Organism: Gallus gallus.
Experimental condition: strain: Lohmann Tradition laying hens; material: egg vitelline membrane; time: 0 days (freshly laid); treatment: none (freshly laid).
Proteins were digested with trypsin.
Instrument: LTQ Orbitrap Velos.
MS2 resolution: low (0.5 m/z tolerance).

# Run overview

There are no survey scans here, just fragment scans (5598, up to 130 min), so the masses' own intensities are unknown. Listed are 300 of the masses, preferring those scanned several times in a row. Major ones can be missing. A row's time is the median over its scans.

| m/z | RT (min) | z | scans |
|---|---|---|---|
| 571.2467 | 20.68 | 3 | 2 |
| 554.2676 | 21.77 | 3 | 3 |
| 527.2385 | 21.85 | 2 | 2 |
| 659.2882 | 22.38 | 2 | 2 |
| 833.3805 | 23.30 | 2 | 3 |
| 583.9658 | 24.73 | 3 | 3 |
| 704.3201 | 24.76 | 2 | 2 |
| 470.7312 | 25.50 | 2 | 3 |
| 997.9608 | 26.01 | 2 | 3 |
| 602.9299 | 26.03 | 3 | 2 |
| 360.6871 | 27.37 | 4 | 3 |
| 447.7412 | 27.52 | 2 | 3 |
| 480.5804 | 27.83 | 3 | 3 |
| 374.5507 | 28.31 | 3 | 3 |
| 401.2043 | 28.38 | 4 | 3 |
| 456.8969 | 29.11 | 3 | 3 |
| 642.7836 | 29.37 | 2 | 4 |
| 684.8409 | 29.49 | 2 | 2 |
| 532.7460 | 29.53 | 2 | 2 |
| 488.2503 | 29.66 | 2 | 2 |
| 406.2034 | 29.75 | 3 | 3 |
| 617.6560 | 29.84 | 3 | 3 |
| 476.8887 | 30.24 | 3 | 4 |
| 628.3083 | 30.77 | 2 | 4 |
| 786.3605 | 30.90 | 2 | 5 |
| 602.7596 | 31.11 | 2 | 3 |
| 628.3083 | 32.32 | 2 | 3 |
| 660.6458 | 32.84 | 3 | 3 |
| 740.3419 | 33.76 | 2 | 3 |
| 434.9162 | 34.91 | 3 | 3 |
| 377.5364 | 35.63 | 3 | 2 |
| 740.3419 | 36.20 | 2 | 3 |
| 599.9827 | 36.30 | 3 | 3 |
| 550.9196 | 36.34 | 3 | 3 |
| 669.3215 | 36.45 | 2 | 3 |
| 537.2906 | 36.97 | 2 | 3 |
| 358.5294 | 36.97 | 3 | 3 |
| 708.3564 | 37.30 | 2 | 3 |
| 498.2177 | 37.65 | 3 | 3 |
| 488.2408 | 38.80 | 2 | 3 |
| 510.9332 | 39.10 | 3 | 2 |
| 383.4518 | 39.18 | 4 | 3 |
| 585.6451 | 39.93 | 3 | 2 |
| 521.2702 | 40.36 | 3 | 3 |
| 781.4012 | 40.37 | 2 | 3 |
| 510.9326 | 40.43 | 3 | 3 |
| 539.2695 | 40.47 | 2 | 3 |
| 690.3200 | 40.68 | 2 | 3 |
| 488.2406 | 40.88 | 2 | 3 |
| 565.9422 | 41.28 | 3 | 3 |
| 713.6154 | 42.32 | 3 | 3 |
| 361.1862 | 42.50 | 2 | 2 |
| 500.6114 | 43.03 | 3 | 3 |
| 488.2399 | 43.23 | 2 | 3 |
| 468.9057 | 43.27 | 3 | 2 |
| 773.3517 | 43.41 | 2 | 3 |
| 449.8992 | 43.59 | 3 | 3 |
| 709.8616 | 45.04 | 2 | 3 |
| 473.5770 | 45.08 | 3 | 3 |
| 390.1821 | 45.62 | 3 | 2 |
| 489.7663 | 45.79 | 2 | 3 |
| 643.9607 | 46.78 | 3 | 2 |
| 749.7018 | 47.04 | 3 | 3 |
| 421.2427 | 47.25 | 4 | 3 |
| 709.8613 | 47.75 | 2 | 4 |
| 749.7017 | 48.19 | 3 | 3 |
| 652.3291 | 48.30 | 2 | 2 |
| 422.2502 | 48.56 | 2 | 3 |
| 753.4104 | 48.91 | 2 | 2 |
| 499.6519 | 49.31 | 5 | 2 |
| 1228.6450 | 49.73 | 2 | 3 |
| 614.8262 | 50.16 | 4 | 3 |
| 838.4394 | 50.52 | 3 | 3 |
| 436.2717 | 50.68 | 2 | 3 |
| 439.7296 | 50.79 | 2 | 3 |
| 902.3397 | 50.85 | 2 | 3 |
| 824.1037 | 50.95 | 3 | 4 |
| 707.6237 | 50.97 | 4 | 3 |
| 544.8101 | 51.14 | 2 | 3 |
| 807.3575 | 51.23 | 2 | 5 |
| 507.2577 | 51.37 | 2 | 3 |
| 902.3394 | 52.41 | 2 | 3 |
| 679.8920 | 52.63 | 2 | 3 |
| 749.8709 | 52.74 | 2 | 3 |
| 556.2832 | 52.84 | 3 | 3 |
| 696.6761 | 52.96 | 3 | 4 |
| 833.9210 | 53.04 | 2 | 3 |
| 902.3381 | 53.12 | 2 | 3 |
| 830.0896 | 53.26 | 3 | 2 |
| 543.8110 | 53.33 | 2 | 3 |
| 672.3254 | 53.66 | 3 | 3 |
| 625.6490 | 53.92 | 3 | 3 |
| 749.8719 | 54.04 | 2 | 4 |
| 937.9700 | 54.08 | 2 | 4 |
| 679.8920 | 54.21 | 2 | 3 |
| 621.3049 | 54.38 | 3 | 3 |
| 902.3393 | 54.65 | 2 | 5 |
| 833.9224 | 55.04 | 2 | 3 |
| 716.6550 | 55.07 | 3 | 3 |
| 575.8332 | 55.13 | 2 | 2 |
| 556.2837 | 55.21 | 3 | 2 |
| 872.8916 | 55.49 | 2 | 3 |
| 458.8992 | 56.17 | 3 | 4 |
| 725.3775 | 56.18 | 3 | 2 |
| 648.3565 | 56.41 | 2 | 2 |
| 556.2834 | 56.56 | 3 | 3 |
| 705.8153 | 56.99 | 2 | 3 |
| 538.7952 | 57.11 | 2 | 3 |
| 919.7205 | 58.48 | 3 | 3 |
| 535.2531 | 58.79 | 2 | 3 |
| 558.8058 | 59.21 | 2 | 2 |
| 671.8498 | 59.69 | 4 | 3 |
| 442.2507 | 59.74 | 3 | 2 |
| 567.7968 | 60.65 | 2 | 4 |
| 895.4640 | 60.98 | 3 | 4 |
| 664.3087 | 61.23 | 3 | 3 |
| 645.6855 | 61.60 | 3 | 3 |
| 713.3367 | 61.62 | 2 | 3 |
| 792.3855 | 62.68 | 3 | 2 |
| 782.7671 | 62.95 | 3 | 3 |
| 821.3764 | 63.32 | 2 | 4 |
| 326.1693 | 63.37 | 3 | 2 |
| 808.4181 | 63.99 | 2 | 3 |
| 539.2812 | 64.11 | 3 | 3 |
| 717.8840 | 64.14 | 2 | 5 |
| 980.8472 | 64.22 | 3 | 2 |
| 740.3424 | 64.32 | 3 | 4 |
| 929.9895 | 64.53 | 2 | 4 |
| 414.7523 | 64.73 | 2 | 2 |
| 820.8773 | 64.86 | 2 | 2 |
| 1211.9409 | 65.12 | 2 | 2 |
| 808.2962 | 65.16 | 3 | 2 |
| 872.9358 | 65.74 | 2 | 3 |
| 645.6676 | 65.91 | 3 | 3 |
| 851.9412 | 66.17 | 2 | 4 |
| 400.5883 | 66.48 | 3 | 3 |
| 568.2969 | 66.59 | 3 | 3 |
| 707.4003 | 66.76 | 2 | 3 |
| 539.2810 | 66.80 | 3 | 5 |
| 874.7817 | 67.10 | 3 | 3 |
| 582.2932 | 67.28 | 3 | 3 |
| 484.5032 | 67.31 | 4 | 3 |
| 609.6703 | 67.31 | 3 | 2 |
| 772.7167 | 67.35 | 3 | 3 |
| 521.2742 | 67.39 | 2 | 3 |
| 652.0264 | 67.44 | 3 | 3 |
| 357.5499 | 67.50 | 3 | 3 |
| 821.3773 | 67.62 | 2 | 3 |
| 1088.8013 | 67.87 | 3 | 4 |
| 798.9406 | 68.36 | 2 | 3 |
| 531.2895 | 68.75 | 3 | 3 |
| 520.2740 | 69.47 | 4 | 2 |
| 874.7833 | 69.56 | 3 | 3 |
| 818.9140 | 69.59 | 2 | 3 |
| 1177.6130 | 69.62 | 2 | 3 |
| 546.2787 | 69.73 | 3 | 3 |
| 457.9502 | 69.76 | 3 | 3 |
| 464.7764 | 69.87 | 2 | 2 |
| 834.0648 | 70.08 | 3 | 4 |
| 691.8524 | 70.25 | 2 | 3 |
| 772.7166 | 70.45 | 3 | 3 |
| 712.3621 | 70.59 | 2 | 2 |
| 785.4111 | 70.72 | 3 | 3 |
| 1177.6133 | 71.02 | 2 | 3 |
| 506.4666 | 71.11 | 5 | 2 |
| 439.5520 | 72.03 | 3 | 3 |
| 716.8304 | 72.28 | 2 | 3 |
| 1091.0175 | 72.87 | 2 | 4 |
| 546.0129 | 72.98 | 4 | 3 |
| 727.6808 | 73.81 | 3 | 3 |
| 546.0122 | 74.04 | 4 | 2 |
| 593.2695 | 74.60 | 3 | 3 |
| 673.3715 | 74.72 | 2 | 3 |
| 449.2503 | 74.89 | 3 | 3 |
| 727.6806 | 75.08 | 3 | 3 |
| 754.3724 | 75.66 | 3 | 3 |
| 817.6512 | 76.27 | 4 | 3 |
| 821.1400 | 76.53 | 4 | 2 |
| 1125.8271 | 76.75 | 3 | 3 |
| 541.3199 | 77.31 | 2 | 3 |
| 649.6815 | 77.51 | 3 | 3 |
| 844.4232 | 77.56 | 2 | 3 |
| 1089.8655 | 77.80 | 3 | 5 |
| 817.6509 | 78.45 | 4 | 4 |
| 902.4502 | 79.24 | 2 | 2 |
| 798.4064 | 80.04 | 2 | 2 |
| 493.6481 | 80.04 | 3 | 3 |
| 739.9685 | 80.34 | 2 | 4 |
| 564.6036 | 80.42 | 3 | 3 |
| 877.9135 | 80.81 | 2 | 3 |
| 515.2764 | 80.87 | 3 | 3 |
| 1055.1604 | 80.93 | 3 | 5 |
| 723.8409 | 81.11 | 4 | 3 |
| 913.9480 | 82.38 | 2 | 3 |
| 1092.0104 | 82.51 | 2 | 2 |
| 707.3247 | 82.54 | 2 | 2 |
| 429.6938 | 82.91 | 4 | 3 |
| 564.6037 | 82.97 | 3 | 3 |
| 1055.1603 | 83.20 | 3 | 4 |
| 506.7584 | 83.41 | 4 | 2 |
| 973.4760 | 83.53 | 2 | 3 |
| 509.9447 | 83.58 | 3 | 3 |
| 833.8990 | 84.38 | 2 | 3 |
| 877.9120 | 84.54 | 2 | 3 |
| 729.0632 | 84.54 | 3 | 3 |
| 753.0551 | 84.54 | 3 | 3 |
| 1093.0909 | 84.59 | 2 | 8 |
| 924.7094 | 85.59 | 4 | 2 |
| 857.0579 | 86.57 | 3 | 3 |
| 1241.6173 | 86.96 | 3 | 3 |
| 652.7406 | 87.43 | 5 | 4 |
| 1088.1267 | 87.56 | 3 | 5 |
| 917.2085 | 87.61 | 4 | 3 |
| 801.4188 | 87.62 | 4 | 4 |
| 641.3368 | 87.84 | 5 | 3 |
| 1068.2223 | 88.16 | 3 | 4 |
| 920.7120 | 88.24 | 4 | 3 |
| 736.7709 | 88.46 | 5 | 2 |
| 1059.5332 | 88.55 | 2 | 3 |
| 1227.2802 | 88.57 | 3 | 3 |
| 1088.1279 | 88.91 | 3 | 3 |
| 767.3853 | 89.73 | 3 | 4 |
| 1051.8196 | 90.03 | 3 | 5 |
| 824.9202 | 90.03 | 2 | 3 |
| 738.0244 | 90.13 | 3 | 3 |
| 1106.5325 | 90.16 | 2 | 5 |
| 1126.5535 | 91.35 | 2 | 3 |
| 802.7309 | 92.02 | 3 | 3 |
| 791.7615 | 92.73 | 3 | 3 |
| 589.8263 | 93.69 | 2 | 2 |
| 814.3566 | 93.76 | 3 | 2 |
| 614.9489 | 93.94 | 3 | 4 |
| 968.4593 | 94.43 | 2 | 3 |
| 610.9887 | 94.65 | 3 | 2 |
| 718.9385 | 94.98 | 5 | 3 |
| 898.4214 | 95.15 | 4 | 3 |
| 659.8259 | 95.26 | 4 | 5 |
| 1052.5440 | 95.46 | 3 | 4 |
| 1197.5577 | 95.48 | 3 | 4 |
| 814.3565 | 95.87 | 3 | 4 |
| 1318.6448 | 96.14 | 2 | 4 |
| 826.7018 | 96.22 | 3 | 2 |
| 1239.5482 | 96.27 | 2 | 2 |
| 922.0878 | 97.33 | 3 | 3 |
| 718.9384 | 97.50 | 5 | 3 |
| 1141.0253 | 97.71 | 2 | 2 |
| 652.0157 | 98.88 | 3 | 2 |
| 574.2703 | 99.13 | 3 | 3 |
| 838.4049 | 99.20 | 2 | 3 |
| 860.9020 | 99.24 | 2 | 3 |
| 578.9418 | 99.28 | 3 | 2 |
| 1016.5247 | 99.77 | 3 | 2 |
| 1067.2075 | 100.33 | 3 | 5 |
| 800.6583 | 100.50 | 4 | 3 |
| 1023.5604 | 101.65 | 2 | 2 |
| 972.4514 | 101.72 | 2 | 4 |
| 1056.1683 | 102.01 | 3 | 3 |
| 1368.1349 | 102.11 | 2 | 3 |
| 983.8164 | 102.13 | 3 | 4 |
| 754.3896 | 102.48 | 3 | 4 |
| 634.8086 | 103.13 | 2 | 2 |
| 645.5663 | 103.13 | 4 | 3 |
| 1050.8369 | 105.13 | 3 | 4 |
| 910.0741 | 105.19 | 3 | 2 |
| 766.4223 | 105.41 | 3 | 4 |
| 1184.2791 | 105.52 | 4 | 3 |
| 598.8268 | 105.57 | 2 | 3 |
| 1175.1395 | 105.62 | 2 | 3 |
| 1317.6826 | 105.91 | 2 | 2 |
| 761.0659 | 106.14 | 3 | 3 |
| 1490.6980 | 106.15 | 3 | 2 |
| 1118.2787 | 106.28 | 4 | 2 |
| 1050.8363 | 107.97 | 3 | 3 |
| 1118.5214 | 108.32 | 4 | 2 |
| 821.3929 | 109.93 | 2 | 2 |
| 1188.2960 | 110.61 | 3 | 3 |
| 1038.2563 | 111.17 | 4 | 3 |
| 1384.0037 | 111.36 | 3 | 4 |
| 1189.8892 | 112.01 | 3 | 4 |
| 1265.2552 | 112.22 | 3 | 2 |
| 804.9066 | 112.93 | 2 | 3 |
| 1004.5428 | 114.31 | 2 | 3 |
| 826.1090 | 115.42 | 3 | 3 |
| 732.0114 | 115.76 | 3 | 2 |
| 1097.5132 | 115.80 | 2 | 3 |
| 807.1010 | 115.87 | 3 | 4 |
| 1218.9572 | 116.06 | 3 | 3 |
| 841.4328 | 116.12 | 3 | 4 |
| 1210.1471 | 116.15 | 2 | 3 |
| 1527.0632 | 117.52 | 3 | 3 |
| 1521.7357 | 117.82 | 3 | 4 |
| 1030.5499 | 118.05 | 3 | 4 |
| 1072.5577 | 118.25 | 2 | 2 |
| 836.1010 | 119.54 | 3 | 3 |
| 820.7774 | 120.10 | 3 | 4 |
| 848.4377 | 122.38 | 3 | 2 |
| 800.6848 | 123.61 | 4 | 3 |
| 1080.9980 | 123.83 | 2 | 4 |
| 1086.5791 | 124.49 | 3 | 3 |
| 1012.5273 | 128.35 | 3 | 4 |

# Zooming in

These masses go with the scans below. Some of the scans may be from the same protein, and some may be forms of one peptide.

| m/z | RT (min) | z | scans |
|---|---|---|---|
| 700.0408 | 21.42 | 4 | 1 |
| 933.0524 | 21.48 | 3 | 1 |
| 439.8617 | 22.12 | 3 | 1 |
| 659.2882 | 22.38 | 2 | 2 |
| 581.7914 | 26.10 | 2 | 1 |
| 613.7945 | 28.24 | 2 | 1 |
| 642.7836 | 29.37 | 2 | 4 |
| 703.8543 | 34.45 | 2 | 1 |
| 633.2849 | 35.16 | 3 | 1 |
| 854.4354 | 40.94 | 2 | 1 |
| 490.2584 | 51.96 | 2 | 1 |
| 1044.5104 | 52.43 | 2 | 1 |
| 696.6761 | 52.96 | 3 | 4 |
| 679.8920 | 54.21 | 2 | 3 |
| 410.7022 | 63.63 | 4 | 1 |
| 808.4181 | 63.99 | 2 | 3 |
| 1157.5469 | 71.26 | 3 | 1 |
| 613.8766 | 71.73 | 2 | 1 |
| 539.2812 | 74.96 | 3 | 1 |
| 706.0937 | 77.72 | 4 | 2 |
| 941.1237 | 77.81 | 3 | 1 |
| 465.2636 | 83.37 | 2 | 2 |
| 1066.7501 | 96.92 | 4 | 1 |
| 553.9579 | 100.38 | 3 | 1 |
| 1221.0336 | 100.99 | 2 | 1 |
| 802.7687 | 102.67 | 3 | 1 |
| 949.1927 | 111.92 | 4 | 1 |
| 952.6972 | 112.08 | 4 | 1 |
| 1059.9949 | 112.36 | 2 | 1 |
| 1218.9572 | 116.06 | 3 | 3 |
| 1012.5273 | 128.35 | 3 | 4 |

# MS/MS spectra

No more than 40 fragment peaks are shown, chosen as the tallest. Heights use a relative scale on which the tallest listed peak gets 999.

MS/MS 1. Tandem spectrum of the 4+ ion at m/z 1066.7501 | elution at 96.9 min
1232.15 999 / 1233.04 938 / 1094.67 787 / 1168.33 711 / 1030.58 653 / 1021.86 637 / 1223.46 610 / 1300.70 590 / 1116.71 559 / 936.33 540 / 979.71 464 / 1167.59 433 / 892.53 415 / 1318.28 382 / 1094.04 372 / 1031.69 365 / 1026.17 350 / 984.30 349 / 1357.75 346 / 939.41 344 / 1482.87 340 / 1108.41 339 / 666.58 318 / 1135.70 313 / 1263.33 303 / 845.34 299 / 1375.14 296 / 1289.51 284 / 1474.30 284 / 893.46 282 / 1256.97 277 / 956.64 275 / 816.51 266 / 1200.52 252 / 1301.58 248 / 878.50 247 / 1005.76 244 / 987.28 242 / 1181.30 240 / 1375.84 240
What it could be:
1. ISQAVHGAFM[Oxidation]ELSEDGIEM[Oxidation]AGSTGVIEDIKHSPESEQFR (confidence 90%)
Fragment annotation:
  666.58 y5
  816.51 b15++
  845.34 b16++
  892.53 y7
  893.46 y7 13C
  936.33 y16++
  979.71 y8
  1094.04 y20++
  1116.71 y9
  1167.59 y21++
  1200.52 b34+++
  1232.15 y22++
  1300.70 b12
  1301.58 b12 13C
  1357.75 y11
  1482.87 y27++

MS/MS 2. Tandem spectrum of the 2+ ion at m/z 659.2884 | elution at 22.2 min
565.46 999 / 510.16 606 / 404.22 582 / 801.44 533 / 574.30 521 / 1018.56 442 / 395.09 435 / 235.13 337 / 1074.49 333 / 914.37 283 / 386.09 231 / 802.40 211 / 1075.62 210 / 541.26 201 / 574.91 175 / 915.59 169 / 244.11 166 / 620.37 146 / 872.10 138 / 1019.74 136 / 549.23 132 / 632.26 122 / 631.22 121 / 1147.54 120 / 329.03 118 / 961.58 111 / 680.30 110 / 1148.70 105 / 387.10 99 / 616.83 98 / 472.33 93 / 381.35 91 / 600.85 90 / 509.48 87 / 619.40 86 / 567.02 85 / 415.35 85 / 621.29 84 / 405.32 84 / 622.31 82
What it could be:
1. GLEGC[Carbamidomethyl]YPHC[Carbamidomethyl]PK (confidence 99%)
Fragment annotation:
  244.11 y2
  404.22 y3
  405.32 y3 13C
  510.16 y8++
  541.26 y4
  565.46 y9-H2O++
  574.30 y9++
  620.37 y5-H2O
  680.30 b6
  801.44 y6
  802.40 y6 13C
  914.37 b8
  961.58 y7
  1018.56 y8
  1019.74 y8 13C
  1074.49 b9
  1075.62 b9 13C
  1147.54 y9
  1148.70 y9 13C

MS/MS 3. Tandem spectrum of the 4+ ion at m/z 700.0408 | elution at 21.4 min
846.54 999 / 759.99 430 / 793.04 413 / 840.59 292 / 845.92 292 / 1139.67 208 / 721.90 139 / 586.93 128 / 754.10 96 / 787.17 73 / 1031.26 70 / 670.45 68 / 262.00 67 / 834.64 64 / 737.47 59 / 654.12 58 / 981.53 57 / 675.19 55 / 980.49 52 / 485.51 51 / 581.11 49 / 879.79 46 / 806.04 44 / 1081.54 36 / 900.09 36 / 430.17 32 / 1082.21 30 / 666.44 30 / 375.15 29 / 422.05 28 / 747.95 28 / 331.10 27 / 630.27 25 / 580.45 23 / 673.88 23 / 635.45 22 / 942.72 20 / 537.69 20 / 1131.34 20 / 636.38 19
What it could be:
1. TC[Carbamidomethyl]C[Carbamidomethyl]VDTTSDFHTC[Carbamidomethyl]QDKGGHC[Carbamidomethyl]VSPK (confidence 99%)
Fragment annotation:
  262.00 b2
  331.10 y3
  422.05 b3
  430.17 y4
  586.93 y15+++
  754.10 y20-H2O+++ or y20-NH3+++
  759.99 y20+++
  793.04 y21+++ or b13++
  806.04 y14++
  980.49 y17++
  1031.26 y18++
  1081.54 y19++

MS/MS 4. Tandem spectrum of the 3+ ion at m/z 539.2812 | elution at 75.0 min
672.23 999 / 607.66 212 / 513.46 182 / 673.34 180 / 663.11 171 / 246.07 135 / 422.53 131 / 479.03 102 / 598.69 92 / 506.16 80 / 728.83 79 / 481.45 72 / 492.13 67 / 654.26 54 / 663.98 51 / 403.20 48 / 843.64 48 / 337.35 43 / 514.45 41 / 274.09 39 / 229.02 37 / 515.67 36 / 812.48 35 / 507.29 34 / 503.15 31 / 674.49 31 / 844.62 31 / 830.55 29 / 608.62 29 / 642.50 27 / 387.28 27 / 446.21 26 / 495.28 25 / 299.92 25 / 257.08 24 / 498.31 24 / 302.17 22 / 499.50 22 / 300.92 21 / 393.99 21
What it could be:
1. C[Carbamidomethyl]LEEQLGLC[Carbamidomethyl]PLKR (confidence 99%)
Fragment annotation:
  246.07 a2
  274.09 b2
  387.28 b6++
  393.99 y6++
  403.20 b3
  422.53 y7++
  479.03 y8++
  513.46 y4
  514.45 y4 13C
  598.69 y10-H2O++ or y10-NH3++
  607.66 y10++
  663.11 y11-H2O++
  672.23 y11++
  830.55 b7
  843.64 y7
  844.62 y7 13C

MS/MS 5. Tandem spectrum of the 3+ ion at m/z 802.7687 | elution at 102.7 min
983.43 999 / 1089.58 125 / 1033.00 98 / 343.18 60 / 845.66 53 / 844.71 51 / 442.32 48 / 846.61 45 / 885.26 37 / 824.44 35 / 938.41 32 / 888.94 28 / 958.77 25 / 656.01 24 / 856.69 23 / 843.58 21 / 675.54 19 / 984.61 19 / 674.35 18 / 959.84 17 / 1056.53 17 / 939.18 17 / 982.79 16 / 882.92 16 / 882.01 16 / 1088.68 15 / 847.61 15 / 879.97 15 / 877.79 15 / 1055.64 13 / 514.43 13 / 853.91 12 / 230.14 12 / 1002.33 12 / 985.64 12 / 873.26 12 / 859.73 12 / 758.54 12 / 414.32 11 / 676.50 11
What it could be:
1. TQLVPVGPATLQLPFPSH[Carbamidomethyl]YQR (confidence 35%)
2. none of these (confidence 65%)
Fragment annotation:
  343.18 b3
  442.32 b4
  656.01 y17+++
  845.66 b9-H2O
  856.69 y14++
  885.26 y15++
  983.43 y17++
  1033.00 y18++
  1089.58 y19++

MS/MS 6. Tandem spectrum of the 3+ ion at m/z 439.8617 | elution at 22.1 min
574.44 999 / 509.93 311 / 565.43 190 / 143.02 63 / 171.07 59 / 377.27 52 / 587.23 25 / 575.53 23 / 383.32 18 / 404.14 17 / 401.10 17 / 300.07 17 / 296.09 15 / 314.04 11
What it could be:
1. GLEGC[Carbamidomethyl]YPHC[Carbamidomethyl]PK (confidence 90%)
Fragment annotation:
  143.02 a2
  171.07 b2
  300.07 b3
  377.27 y9-H2O+++
  509.93 y8++
  565.43 y9-H2O++
  574.44 y9++

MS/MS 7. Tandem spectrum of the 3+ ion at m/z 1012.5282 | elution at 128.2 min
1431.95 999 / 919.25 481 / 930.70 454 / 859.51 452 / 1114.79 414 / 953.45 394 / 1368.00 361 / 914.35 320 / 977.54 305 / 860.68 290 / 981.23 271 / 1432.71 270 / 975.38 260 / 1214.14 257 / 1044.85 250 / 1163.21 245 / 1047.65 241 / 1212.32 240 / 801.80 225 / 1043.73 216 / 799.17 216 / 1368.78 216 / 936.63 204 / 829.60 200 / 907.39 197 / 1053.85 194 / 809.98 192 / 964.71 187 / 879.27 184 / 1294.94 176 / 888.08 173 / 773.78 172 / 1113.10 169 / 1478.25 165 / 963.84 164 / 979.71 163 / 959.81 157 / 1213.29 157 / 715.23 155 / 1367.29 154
What it could be:
1. VQHTNENILYSPLSIIVALAM[Oxidation]VYM[Oxidation]GAR (confidence 90%)
Fragment annotation:
  799.17 b14++
  859.51 y7
  860.68 y7 13C
  930.70 y8
  936.63 b8
  1043.73 y9
  1044.85 b19-H2O++
  1053.85 b19++
  1114.79 y10
  1212.32 b22++
  1367.29 b24++

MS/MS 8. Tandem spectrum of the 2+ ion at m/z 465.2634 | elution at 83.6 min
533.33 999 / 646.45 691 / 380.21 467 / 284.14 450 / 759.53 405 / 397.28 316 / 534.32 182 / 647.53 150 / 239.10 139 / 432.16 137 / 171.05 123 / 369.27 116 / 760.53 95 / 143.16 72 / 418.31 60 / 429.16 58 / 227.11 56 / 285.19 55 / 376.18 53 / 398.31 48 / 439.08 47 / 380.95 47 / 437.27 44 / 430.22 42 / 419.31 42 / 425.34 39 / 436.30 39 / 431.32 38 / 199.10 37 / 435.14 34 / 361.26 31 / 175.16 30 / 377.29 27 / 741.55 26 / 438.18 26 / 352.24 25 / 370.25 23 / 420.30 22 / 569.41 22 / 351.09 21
What it could be:
1. GILLN[Deamidated]GWR (confidence 95%)
Fragment annotation:
  143.16 a2
  171.05 b2
  175.16 y1
  284.14 b3
  361.26 y2
  369.27 a4
  380.21 y6++
  397.28 b4
  398.31 b4 13C
  418.31 y3
  533.33 y4
  534.32 y4 13C
  569.41 b6
  646.45 y5
  647.53 y5 13C
  759.53 y6
  760.53 y6 13C

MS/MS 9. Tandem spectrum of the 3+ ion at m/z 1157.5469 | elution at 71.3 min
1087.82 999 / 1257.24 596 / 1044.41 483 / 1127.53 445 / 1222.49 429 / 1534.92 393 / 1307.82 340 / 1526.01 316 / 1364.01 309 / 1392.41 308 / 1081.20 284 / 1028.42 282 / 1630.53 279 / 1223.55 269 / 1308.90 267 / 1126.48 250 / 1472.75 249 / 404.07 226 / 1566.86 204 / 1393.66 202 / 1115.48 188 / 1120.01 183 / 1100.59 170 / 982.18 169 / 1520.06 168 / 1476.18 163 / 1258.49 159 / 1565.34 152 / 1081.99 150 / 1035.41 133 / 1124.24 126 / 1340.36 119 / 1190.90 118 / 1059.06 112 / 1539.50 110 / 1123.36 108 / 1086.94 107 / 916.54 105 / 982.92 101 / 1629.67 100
What it could be:
1. IVEGEC[Carbamidomethyl]GLTGKEEVQAEVGSRVDLTC[Carbamidomethyl]SYPC[Carbamidomethyl]K (confidence 90%)
Fragment annotation:
  404.07 y3
  982.18 y26+++
  1028.42 y8
  1035.41 y18++
  1086.94 y29+++
  1115.48 b21++
  1120.01 y30+++
  1126.48 y9-NH3 or b11-H2O
  1127.53 b11-NH3
  1222.49 b23++
  1364.01 y24++
  1392.41 y25++
  1565.34 y28++
  1629.67 b15 or y29++

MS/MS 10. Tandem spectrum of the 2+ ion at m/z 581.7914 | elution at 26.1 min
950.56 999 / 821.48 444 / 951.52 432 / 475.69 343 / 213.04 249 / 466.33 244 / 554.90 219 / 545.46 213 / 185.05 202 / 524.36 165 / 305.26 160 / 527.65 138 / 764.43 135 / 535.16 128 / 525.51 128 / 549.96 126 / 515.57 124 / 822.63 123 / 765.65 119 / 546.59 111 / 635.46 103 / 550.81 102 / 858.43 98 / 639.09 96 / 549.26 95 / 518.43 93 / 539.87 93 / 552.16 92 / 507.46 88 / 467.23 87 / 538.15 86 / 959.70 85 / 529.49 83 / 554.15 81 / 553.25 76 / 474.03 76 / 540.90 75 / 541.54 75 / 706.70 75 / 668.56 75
What it could be:
1. IVEGEC[Carbamidomethyl]GLTGK (confidence 99%)
Fragment annotation:
  305.26 y3
  475.69 y9++
  635.46 y6
  764.43 y7
  821.48 y8
  822.63 y8 13C
  858.43 b8
  950.56 y9
  951.52 y9 13C

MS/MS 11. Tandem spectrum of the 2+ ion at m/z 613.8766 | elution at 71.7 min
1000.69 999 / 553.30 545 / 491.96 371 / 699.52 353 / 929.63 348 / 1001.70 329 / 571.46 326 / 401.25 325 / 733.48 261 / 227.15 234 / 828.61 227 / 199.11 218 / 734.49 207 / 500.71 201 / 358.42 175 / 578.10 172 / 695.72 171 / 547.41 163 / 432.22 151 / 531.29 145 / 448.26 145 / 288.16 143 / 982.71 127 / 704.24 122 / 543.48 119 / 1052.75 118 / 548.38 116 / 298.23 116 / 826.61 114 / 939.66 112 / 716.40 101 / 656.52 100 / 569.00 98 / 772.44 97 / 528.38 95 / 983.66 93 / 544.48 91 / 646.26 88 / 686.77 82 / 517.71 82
What it could be:
1. IIATEQGLLIR (confidence 99%)
Fragment annotation:
  199.11 a2
  227.15 b2
  288.16 y2
  298.23 b3
  401.25 y3
  491.96 y9-H2O++
  528.38 b5
  571.46 y5
  656.52 b6
  699.52 y6
  826.61 b8
  828.61 y7
  929.63 y8
  939.66 b9
  1000.69 y9
  1001.70 y9 13C
  1052.75 b10

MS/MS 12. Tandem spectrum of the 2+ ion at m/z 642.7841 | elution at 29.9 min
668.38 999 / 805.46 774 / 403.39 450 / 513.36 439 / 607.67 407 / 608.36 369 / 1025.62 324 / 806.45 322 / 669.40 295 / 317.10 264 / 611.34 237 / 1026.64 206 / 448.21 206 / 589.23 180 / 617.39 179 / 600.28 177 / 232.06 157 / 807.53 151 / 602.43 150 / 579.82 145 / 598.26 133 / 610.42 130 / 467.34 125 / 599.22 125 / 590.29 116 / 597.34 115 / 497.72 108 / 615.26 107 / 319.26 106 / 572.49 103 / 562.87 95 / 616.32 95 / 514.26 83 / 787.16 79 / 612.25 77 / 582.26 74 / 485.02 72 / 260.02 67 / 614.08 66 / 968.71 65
What it could be:
1. C[Carbamidomethyl]VGYHGYC[Carbamidomethyl]IR (confidence 99%)
Fragment annotation:
  232.06 a2
  260.02 b2
  317.10 b3
  403.39 y6++
  448.21 y3
  485.02 y7++
  513.36 y8++
  562.87 y9++
  611.34 y4
  612.25 y4 13C
  617.39 b5
  668.38 y5
  669.40 y5 13C
  805.46 y6
  806.45 y6 13C
  968.71 y7
  1025.62 y8
  1026.64 y8 13C

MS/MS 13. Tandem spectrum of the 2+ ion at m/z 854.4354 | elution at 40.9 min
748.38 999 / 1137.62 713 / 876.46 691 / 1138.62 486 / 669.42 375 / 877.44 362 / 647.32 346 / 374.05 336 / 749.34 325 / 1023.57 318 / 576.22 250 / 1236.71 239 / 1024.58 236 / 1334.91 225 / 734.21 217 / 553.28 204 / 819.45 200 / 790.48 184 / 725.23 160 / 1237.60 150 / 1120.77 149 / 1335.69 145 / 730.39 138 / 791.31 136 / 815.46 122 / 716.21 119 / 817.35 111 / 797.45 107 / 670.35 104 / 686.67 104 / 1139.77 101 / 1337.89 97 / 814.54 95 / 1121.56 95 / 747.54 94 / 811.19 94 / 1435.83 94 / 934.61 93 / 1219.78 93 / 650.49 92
What it could be:
1. AGLETVNFKTASDQAR (confidence 99%)
Fragment annotation:
  374.05 y3
  553.28 b6-H2O
  576.22 y5
  647.32 y6
  669.42 y12++
  730.39 y7-H2O
  734.21 y13++
  748.38 y7
  749.34 y7 13C
  790.48 y14++
  815.46 b8-NH3
  876.46 y8
  877.44 y8 13C
  1023.57 y9
  1024.58 y9 13C
  1137.62 y10
  1138.62 y10 13C
  1219.78 b12
  1236.71 y11
  1237.60 y11 13C
  1337.89 y12

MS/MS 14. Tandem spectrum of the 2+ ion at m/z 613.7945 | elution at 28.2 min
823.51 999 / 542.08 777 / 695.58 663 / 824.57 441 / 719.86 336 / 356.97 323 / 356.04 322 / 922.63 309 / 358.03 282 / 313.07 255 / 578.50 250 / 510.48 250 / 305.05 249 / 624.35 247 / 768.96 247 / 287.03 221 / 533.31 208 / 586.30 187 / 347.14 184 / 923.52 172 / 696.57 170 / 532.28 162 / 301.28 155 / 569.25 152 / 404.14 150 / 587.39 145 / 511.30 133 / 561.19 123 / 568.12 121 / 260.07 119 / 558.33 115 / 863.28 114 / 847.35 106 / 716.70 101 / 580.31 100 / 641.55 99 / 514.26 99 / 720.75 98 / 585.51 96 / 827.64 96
What it could be:
1. GSC[Carbamidomethyl]VQANYSLK (confidence 99%)
Fragment annotation:
  260.07 y2
  287.03 b3-H2O
  305.05 b3
  347.14 y3
  404.14 b4
  510.48 y4
  514.26 b5-H2O
  532.28 b5
  542.08 y9++
  586.30 b6-NH3
  624.35 y5
  695.58 y6
  696.57 y6 13C
  823.51 y7
  824.57 y7 13C
  922.63 y8
  923.52 y8 13C

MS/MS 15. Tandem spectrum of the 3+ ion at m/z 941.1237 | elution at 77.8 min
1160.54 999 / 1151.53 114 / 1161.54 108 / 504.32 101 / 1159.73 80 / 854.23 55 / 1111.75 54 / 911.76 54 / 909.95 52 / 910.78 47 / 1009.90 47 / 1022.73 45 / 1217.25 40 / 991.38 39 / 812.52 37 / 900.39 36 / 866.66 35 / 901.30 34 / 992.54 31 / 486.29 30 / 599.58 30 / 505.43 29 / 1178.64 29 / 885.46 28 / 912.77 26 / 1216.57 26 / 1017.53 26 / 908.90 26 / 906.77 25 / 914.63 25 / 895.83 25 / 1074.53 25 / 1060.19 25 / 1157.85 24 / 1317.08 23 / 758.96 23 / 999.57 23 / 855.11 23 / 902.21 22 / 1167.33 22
What it could be:
1. FDKLPGFGDSIEAQC[Carbamidomethyl]GTSVNVHSSLR (confidence 90%)
Fragment annotation:
  504.32 b4
  505.43 b4 13C
  599.58 y5
  812.52 y7
  911.76 y8
  1159.73 y22++ or b11-H2O
  1160.54 b11-NH3
  1161.54 b11-NH3 13C

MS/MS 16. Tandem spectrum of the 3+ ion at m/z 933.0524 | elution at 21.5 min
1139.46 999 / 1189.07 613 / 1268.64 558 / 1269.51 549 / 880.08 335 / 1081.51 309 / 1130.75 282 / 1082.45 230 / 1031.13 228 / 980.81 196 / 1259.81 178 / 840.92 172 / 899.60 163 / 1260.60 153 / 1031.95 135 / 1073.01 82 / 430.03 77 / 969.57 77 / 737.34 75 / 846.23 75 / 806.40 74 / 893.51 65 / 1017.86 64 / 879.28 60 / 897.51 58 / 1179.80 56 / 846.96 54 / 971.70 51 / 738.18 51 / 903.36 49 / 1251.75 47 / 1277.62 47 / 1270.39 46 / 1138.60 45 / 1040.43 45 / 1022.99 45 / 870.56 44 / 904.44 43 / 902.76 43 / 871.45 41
Same neutral mass as scan 3, in a different charge state and at about the same time. The peaks in common include scan 3's y4, y17++, y18++ and y19++.
What it could be:
1. TC[Carbamidomethyl]C[Carbamidomethyl]VDTTSDFHTC[Carbamidomethyl]QDKGGHC[Carbamidomethyl]VSPK (confidence 90%)
Fragment annotation:
  430.03 y4
  879.28 y15++
  899.60 y23+++
  969.57 y9
  980.81 y17++
  1031.13 y18++
  1040.43 b9
  1081.51 y19++
  1130.75 y20-NH3++
  1139.46 y20++
  1259.81 y22-H2O++ or y22-NH3++
  1268.64 y22++
  1277.62 b22++

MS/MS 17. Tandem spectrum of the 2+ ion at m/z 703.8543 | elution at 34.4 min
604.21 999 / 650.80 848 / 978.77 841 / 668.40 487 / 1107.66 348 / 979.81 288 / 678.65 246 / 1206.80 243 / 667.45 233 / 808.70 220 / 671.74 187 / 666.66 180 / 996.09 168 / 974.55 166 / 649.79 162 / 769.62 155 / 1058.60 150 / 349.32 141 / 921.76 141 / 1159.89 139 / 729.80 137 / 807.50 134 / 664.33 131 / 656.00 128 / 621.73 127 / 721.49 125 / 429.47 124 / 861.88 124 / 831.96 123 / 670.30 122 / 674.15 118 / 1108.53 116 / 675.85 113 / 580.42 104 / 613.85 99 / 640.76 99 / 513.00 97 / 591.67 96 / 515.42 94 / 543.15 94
What it could be:
1. SLVEGNESEITTK (confidence 99%)
Fragment annotation:
  349.32 y3
  429.47 b4
  591.67 y5
  604.21 y11++
  678.65 y6
  807.50 y7
  921.76 y8
  978.77 y9
  979.81 y9 13C
  1058.60 b10
  1107.66 y10
  1108.53 y10 13C
  1159.89 b11
  1206.80 y11

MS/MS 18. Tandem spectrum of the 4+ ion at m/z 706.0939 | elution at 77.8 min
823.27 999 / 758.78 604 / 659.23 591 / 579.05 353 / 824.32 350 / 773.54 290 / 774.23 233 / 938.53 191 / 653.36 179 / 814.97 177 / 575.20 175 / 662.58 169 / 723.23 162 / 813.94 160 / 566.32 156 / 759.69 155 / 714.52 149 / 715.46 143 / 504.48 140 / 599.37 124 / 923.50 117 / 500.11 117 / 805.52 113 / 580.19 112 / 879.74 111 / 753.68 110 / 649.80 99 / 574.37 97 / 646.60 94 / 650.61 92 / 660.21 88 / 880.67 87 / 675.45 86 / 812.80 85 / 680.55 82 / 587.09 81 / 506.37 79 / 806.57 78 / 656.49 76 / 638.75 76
What it could be:
1. FDKLPGFGDSIEAQC[Carbamidomethyl]GTSVNVHSSLR (confidence 90%)
Fragment annotation:
  504.48 b4
  506.37 y14+++
  579.05 y11++
  599.37 y5
  659.23 y12++
  680.55 b13-H2O++ or y6-H2O
  723.23 y13++
  753.68 b14++
  758.78 y14++
  805.52 b7
  823.27 y15++
  879.74 y16++

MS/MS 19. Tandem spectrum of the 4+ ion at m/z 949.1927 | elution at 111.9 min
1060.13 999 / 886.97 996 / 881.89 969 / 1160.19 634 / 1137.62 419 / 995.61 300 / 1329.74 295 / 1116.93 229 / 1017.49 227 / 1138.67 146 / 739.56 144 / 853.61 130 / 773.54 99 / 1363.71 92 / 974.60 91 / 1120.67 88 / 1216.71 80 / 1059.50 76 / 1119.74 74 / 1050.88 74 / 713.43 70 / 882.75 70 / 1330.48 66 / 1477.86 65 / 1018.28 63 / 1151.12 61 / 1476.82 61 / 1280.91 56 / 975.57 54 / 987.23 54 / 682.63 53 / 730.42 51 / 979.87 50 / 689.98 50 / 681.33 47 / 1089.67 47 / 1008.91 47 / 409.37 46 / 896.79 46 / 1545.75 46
What it could be:
1. QIEC[Carbamidomethyl]QAEDYPEISIEQVGQVVQC[Carbamidomethyl]DVHYGLVC[Carbamidomethyl]K (confidence 90%)
Fragment annotation:
  689.98 y11++
  713.43 b6-NH3
  730.42 b6
  739.56 y6
  881.89 y15++
  974.60 b8
  1050.88 y18-H2O++
  1120.67 b9-NH3
  1137.62 b9
  1138.67 b9 13C
  1280.91 y22++
  1363.71 b11
  1476.82 b12
  1477.86 y12
  1545.75 b13-H2O

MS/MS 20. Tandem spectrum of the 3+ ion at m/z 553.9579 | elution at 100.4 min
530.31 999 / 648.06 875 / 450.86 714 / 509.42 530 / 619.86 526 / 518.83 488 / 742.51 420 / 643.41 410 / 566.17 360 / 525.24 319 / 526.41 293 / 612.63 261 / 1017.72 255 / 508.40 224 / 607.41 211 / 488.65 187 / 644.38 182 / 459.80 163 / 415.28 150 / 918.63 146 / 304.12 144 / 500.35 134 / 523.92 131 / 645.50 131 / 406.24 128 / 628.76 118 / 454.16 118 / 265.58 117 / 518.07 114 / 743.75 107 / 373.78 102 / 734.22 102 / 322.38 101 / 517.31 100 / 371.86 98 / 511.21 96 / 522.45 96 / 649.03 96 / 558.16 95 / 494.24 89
What it could be:
1. TQNGEIVQFKGWPR (confidence 90%)
Fragment annotation:
  322.38 y5++ or b6++
  371.86 b7++
  459.80 y7++
  500.35 b9-H2O++ or y8-H2O++
  509.42 y8++ or b9++
  530.31 b5
  566.17 y9++
  643.41 b6 or y5
  742.51 b7
  918.63 y7
  1017.72 y8

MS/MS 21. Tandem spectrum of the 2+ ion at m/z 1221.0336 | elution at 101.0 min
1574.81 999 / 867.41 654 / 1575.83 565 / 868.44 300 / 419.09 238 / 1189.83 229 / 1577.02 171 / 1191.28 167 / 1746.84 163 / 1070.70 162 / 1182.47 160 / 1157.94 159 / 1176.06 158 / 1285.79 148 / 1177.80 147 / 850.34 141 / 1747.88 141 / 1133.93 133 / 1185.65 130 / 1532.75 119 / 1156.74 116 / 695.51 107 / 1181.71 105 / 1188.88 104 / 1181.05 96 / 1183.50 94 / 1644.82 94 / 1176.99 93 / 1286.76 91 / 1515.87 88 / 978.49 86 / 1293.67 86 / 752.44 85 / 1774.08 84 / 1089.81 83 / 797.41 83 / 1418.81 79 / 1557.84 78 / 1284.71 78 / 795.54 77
What it could be:
1. RFDFEGDC[Carbamidomethyl]EYVLIQNYC[Carbamidomethyl]GR (confidence 90%)
Fragment annotation:
  419.09 b3
  695.51 b5
  752.44 b6
  797.41 y6
  850.34 b7-NH3
  867.41 b7
  868.44 b7 13C
  1156.74 b9
  1285.79 y10
  1286.76 y10 13C
  1418.81 b11
  1557.84 y12-NH3
  1574.81 y12
  1575.83 y12 13C
  1644.82 b13
  1746.84 y14
  1747.88 y14 13C

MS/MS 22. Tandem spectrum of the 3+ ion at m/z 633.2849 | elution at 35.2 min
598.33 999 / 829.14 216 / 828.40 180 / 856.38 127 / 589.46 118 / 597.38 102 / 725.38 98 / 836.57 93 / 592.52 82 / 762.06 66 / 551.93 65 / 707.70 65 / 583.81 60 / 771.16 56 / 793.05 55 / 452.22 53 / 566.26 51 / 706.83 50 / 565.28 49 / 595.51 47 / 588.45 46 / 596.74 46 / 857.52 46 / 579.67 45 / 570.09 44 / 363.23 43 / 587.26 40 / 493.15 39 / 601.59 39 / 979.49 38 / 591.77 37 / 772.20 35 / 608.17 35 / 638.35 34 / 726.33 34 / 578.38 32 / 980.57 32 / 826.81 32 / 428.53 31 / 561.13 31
What it could be:
1. NQDQHGSFKMC[Carbamidomethyl]LNYR (confidence 99%)
Fragment annotation:
  452.22 y3
  565.28 y4
  566.26 y8++
  587.26 b10++
  589.46 y14-H2O+++
  638.35 y10++
  706.83 y11++
  725.38 y5
  726.33 y5 13C
  828.40 y13++
  856.38 y6
  857.52 y6 13C

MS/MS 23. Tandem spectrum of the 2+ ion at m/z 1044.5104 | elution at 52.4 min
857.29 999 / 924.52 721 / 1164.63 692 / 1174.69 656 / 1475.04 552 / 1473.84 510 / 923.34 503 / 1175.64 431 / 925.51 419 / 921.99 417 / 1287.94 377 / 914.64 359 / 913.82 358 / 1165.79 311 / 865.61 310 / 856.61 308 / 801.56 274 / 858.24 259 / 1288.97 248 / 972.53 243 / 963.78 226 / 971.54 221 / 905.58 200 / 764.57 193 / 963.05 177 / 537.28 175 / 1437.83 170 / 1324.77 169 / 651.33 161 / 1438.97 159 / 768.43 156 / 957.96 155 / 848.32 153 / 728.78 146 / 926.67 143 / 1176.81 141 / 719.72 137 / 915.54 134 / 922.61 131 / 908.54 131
What it could be:
1. NEDQKGELHIC[Carbamidomethyl]LNYQVK (confidence 99%)
Fragment annotation:
  537.28 y4
  651.33 y5
  719.72 b12++
  764.57 y6
  801.56 b7 or y13++
  865.61 y14++
  914.64 b8
  915.54 b8 13C
  921.99 b15++
  923.34 y15++
  924.52 y7
  925.51 y7 13C
  971.54 b16++
  1164.63 b10
  1165.79 b10 13C
  1174.69 y9
  1175.64 y9 13C
  1287.94 y10
  1288.97 y10 13C
  1324.77 b11
  1437.83 b12
  1438.97 b12 13C
  1473.84 y12
  1475.04 y12 13C

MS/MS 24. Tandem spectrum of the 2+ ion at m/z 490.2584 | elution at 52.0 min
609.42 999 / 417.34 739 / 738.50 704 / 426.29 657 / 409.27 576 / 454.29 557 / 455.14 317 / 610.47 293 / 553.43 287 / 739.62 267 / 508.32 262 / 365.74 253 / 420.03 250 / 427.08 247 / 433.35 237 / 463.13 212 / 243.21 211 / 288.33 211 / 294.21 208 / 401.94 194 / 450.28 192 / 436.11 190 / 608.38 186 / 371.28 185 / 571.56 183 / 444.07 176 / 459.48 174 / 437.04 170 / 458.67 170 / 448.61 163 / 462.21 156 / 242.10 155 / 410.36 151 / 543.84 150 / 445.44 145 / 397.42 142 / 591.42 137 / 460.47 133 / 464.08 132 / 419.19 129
Against scan 13, this peptide measures about 728.35 Da lighter. Shifted by that mass, divided by the ion's charge: that scan's y10 to 409.27 (y3 here), y11 to 508.32 (y4 here), y12 to 609.42 (y5 here), y14++ to 426.29 (y7++ here).
What it could be:
1. AGLETVN[Deamidated]FK (confidence 98%)
Fragment annotation:
  242.10 b3
  294.21 y2
  371.28 b4
  409.27 y3
  410.36 y3 13C
  426.29 y7++
  454.29 b5-H2O
  508.32 y4
  553.43 b6-H2O
  591.42 y5-H2O
  609.42 y5
  610.47 y5 13C
  738.50 y6
  739.62 y6 13C

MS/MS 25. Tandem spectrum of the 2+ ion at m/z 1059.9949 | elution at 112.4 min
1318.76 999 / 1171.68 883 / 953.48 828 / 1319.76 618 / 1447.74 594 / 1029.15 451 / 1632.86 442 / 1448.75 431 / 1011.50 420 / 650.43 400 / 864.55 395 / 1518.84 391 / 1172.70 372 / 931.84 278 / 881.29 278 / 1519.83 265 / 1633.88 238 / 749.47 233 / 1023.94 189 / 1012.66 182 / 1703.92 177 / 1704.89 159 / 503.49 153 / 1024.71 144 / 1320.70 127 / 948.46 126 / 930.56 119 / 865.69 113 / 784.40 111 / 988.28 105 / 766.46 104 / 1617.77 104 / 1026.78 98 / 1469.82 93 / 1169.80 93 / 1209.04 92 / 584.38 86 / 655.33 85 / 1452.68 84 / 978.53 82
What it could be:
1. GSISAANAEFC[Carbamidomethyl]FDVFNELK (confidence 99%)
Fragment annotation:
  503.49 y4
  584.38 b7-NH3
  650.43 y5
  655.33 b8-NH3
  749.47 y6
  784.40 b9-NH3
  864.55 y7
  865.69 y7 13C
  930.56 b10-H2O
  931.84 y16++
  948.46 b10
  988.28 y17++
  1011.50 y8
  1012.66 y8 13C
  1171.68 y9
  1172.70 y9 13C
  1318.76 y10
  1319.76 y10 13C
  1447.74 y11
  1448.75 y11 13C
  1452.68 b14-NH3
  1469.82 b14
  1518.84 y12
  1519.83 y12 13C
  1632.86 y13
  1633.88 y13 13C
  1703.92 y14
  1704.89 y14 13C

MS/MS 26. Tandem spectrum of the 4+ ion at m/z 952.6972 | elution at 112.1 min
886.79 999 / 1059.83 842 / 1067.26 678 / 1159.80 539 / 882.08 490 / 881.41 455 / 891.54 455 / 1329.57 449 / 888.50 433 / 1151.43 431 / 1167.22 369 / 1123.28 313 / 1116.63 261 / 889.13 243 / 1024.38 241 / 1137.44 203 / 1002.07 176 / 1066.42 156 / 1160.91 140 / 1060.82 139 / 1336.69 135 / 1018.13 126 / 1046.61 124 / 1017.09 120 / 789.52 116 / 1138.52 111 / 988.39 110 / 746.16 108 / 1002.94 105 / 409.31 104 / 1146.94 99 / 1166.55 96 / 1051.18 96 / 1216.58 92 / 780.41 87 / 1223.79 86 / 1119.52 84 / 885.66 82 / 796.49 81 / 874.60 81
What it could be:
1. QIEC[Propionamide]QAEDYPEISIEQVGQVVQC[Carbamidomethyl]DVHYGLVC[Carbamidomethyl]K (confidence 35%)
2. none of these (confidence 65%)
Fragment annotation:
  881.41 y15++
  886.79 y23+++
  988.39 b8
  1024.38 b17++
  1059.83 y18++
  1151.43 b9
  1159.80 y20++
  1216.58 y21++
  1329.57 y23++

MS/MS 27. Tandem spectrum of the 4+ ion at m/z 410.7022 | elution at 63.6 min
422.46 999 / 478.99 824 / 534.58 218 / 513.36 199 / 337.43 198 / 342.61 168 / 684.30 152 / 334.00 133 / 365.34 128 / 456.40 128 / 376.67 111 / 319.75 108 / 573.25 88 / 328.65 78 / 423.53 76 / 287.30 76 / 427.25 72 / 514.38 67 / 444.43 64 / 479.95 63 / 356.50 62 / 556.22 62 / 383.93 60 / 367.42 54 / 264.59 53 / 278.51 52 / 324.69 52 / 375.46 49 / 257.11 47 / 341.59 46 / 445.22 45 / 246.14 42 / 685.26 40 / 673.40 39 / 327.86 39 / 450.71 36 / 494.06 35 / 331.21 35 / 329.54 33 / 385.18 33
Relative to scan 4, the neutral mass is about 23.96 Da heavier. Recurring here: scan 4's y4, y7++ and y8++. Shifted by that mass: scan 4's b3 to 427.25.
What it could be:
1. C[Carbamidomethyl]LEEQLGLC[Carbamidomethyl]PLKR with an aluminium ion in place of three protons (+23.958 Da); the site is not settled (confidence 90%)
Fragment annotation:
  246.14 a2
  319.75 y8+++
  337.43 y5++
  422.46 y7++
  427.25 b3
  456.40 y11+++
  478.99 y8++
  513.36 y4
  514.38 y4 13C
  556.22 b4
  673.40 y5
  684.30 b5
  685.26 b5 13C

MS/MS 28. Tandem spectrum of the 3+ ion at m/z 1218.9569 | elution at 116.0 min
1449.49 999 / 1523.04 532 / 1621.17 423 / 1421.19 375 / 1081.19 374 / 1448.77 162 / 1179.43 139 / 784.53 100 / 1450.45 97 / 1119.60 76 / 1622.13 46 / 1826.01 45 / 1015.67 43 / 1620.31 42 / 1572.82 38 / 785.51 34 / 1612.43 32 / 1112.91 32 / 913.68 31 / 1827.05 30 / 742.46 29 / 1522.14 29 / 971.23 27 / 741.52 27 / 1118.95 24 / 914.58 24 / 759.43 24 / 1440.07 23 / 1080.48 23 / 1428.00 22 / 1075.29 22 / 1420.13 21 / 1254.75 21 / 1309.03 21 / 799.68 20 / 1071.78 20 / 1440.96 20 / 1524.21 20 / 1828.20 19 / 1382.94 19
What it could be:
1. TSLNPVFGPQQVYGLIDGSVSIKC[Carbamidomethyl]FYPPTTVNR (confidence 90%)
Fragment annotation:
  741.52 b7-H2O
  759.43 b7
  784.53 y7
  785.51 y7 13C
  971.23 y17++
  1071.78 b21-H2O++
  1118.95 y30+++
  1179.43 y32-H2O+++
  1254.75 y10
  1382.94 y11
  1448.77 y26++
  1620.31 y29++
  1826.01 y16
  1827.05 y16 13C

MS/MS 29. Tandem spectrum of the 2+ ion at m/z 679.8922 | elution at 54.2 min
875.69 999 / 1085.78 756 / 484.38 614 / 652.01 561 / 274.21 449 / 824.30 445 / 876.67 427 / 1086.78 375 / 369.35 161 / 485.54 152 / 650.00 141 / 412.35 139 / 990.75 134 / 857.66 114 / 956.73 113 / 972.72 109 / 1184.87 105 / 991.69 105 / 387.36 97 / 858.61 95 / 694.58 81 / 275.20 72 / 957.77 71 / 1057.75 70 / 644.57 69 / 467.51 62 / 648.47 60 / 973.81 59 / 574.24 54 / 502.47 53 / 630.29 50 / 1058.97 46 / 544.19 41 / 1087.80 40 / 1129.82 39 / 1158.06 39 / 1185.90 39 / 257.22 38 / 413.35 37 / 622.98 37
What it could be:
1. VLRDPIYVEVR (confidence 99%)
Fragment annotation:
  274.21 y2
  369.35 b3
  467.51 b4-NH3
  484.38 b4
  485.54 b4 13C
  502.47 y4
  574.24 y9++
  648.47 y5-NH3
  694.58 b6
  857.66 b7
  875.69 y7
  876.67 y7 13C
  956.73 b8
  957.77 b8 13C
  972.72 y8-H2O
  973.81 y8-H2O 13C
  990.75 y8
  991.69 y8 13C
  1057.75 a9
  1085.78 b9
  1086.78 b9 13C
  1129.82 y9-NH3
  1184.87 b10
  1185.90 b10 13C

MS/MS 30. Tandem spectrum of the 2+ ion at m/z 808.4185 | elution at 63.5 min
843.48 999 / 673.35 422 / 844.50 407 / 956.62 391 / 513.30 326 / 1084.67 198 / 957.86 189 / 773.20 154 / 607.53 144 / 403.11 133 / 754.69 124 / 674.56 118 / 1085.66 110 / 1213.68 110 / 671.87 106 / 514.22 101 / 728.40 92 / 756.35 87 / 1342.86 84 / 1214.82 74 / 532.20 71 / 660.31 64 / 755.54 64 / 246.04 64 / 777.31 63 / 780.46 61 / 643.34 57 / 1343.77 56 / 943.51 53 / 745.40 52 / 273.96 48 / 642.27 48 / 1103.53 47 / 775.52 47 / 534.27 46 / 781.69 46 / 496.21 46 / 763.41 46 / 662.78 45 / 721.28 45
The same neutral mass as scan 4, at another charge, but 11 min earlier. Shared peaks include that scan's b3, y4, y7, y10++ and y11++.
What it could be:
1. C[Carbamidomethyl]LEEQLGLC[Carbamidomethyl]PLKR (confidence 99%)
Fragment annotation:
  246.04 a2
  403.11 b3
  513.30 y4
  532.20 b4
  607.53 y10++
  642.27 b5-H2O
  643.34 b5-NH3
  660.31 b5
  671.87 y11++
  673.35 y5
  728.40 y12++
  745.40 a6
  756.35 b6-NH3
  773.20 b6
  843.48 y7
  844.50 y7 13C
  943.51 b8
  956.62 y8
  1084.67 y9
  1085.66 y9 13C
  1103.53 b9
  1213.68 y10
  1214.82 y10 13C
  1342.86 y11
  1343.77 y11 13C

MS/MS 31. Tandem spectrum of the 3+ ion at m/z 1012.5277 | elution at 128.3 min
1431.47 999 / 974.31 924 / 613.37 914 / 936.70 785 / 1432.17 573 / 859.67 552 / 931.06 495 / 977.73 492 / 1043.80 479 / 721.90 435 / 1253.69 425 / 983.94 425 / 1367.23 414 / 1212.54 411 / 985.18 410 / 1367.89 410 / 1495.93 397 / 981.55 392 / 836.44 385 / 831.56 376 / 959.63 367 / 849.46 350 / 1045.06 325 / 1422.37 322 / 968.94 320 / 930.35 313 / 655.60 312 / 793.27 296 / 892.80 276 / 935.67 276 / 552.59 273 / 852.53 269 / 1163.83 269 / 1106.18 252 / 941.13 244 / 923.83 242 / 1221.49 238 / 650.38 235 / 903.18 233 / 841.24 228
Same precursor as scan 7 and at about the same time. Shared peaks include that scan's b8, b22++, b24++, y7 and y9.
What it could be:
1. VQHTNENILYSPLSIIVALAM[Oxidation]VYM[Oxidation]GAR (confidence 90%)
Fragment annotation:
  552.59 a5
  613.37 y5
  650.38 b11++
  859.67 y7
  903.18 b16-H2O++
  936.70 b8
  1043.80 y9
  1212.54 b22++
  1367.23 b24++
  1431.47 b26++

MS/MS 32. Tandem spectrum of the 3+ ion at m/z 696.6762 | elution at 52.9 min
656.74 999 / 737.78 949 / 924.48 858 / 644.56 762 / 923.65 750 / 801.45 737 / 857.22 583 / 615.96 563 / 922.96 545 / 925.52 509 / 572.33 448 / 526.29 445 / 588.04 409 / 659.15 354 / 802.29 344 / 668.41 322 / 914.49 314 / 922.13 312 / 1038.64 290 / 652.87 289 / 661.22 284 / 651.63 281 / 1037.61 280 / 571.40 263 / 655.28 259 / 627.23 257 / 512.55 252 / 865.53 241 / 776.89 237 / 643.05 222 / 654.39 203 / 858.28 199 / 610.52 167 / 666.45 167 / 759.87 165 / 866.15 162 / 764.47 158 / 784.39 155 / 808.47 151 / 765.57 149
The same neutral mass as scan 23, at another charge and at about the same time. The peaks in common include that scan's b8, b15++, y6, y7, y14++ and y15++.
What it could be:
1. NEDQKGELHIC[Carbamidomethyl]LNYQVK (confidence 99%)
Fragment annotation:
  526.29 b9++
  572.33 b14+++
  588.04 y9++
  615.96 y15+++
  644.56 y10++
  655.28 b6-NH3
  737.78 y12++
  764.47 y6
  784.39 b7-NH3
  801.45 y13++ or b7
  865.53 y14++
  914.49 b8
  922.13 b15++
  922.96 y15++
  924.48 y7
  925.52 y7 13C
  1037.61 y8

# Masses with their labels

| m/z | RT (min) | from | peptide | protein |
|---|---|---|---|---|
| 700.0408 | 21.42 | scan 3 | TC[Carbamidomethyl]C[Carbamidomethyl]VDTTSDFHTC[Carbamidomethyl]QDKGGHC[Carbamidomethyl]VSPK | GAL11 |
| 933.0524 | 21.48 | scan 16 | TC[Carbamidomethyl]C[Carbamidomethyl]VDTTSDFHTC[Carbamidomethyl]QDKGGHC[Carbamidomethyl]VSPK | GAL11 |
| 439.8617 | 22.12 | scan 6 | GLEGC[Carbamidomethyl]YPHC[Carbamidomethyl]PK | MUC5ACL |
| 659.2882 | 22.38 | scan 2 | GLEGC[Carbamidomethyl]YPHC[Carbamidomethyl]PK | MUC5ACL |
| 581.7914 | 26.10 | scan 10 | IVEGEC[Carbamidomethyl]GLTGK | PIGR |
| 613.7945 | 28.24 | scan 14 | GSC[Carbamidomethyl]VQANYSLK | APOD |
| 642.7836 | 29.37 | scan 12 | C[Carbamidomethyl]VGYHGYC[Carbamidomethyl]IR | GAL11 |
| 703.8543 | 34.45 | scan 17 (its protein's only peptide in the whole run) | SLVEGNESEITTK | SLIT2 (rests on one peptide) |
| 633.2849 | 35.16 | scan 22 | NQDQHGSFKMC[Carbamidomethyl]LNYR | MUC5ACL |
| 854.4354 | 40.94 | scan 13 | AGLETVNFKTASDQAR | OVALX |
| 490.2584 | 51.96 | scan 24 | AGLETVN[Deamidated]FK | OVALX |
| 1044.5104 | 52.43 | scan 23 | NEDQKGELHIC[Carbamidomethyl]LNYQVK | MUC5ACL |
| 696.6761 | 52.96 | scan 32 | NEDQKGELHIC[Carbamidomethyl]LNYQVK | MUC5ACL |
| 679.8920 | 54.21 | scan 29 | VLRDPIYVEVR | ZP1 |
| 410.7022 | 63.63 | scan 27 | C[Carbamidomethyl]LEEQLGLC[Carbamidomethyl]PLKR with an aluminium ion in place of three protons (+23.958 Da) (unlocalised) | GAL11 |
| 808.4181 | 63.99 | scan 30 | C[Carbamidomethyl]LEEQLGLC[Carbamidomethyl]PLKR | GAL11 |
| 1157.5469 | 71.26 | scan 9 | IVEGEC[Carbamidomethyl]GLTGKEEVQAEVGSRVDLTC[Carbamidomethyl]SYPC[Carbamidomethyl]K | PIGR |
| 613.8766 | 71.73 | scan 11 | IIATEQGLLIR | SEMA3C |
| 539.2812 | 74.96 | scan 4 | C[Carbamidomethyl]LEEQLGLC[Carbamidomethyl]PLKR | GAL11 |
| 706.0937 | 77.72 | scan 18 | FDKLPGFGDSIEAQC[Carbamidomethyl]GTSVNVHSSLR | SERPINB14 |
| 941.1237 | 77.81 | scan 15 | FDKLPGFGDSIEAQC[Carbamidomethyl]GTSVNVHSSLR | SERPINB14 |
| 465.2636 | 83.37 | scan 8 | GILLN[Deamidated]GWR | MUC5ACL |
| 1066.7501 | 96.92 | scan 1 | ISQAVHGAFM[Oxidation]ELSEDGIEM[Oxidation]AGSTGVIEDIKHSPESEQFR | OVALX |
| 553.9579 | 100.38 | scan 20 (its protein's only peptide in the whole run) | TQNGEIVQFKGWPR | DIP2B (rests on one peptide) |
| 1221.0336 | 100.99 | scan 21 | RFDFEGDC[Carbamidomethyl]EYVLIQNYC[Carbamidomethyl]GR | MUC5ACL |
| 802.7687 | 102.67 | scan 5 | TQLVPVGPATLQLPFPSH[Carbamidomethyl]YQR (only a guess) | ZP1, if the peptide is right |
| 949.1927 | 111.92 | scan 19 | QIEC[Carbamidomethyl]QAEDYPEISIEQVGQVVQC[Carbamidomethyl]DVHYGLVC[Carbamidomethyl]K | MUC5ACL |
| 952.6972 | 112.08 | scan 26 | QIEC[Propionamide]QAEDYPEISIEQVGQVVQC[Carbamidomethyl]DVHYGLVC[Carbamidomethyl]K (only a guess) | MUC5ACL, if the peptide is right |
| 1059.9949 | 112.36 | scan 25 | GSISAANAEFC[Carbamidomethyl]FDVFNELK | OVALX |
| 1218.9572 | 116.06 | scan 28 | TSLNPVFGPQQVYGLIDGSVSIKC[Carbamidomethyl]FYPPTTVNR | PIGR |
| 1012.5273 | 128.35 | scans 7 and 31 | VQHTNENILYSPLSIIVALAM[Oxidation]VYM[Oxidation]GAR | OVALX |

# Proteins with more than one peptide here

- Scans 1, 7, 13, 24, 25 and 31: 5 peptides of Ovalbumin-related protein X (SERPINB14C) (OVALX, A0A8V0YAS0). These scans cover residues 56-101, 187-202 and 383-421 of its 447 residues.
- Scans 2, 6, 8, 19, 21, 22, 23 and 32: 6 peptides of VWFD domain-containing protein (MUC5ACL, A0A8V0ZNE4). These scans cover residues 690-697, 921-939, 1205-1215, 1602-1618 and 1946-1992 of its 2139 residues. Scan 26 may belong here too.
- Scans 3, 4, 12, 16, 27 and 30: 3 peptides of Gallinacin-11 (GAL11, Q6IV20). These scans cover residues 30-39, 59-82 and 85-97 of its 104 residues.
- Scans 9, 10 and 28: 3 peptides of Polymeric immunoglobulin receptor (PIGR, A0A8V1ACV0). These scans cover residues 39-71 and 366-396 of its 661 residues.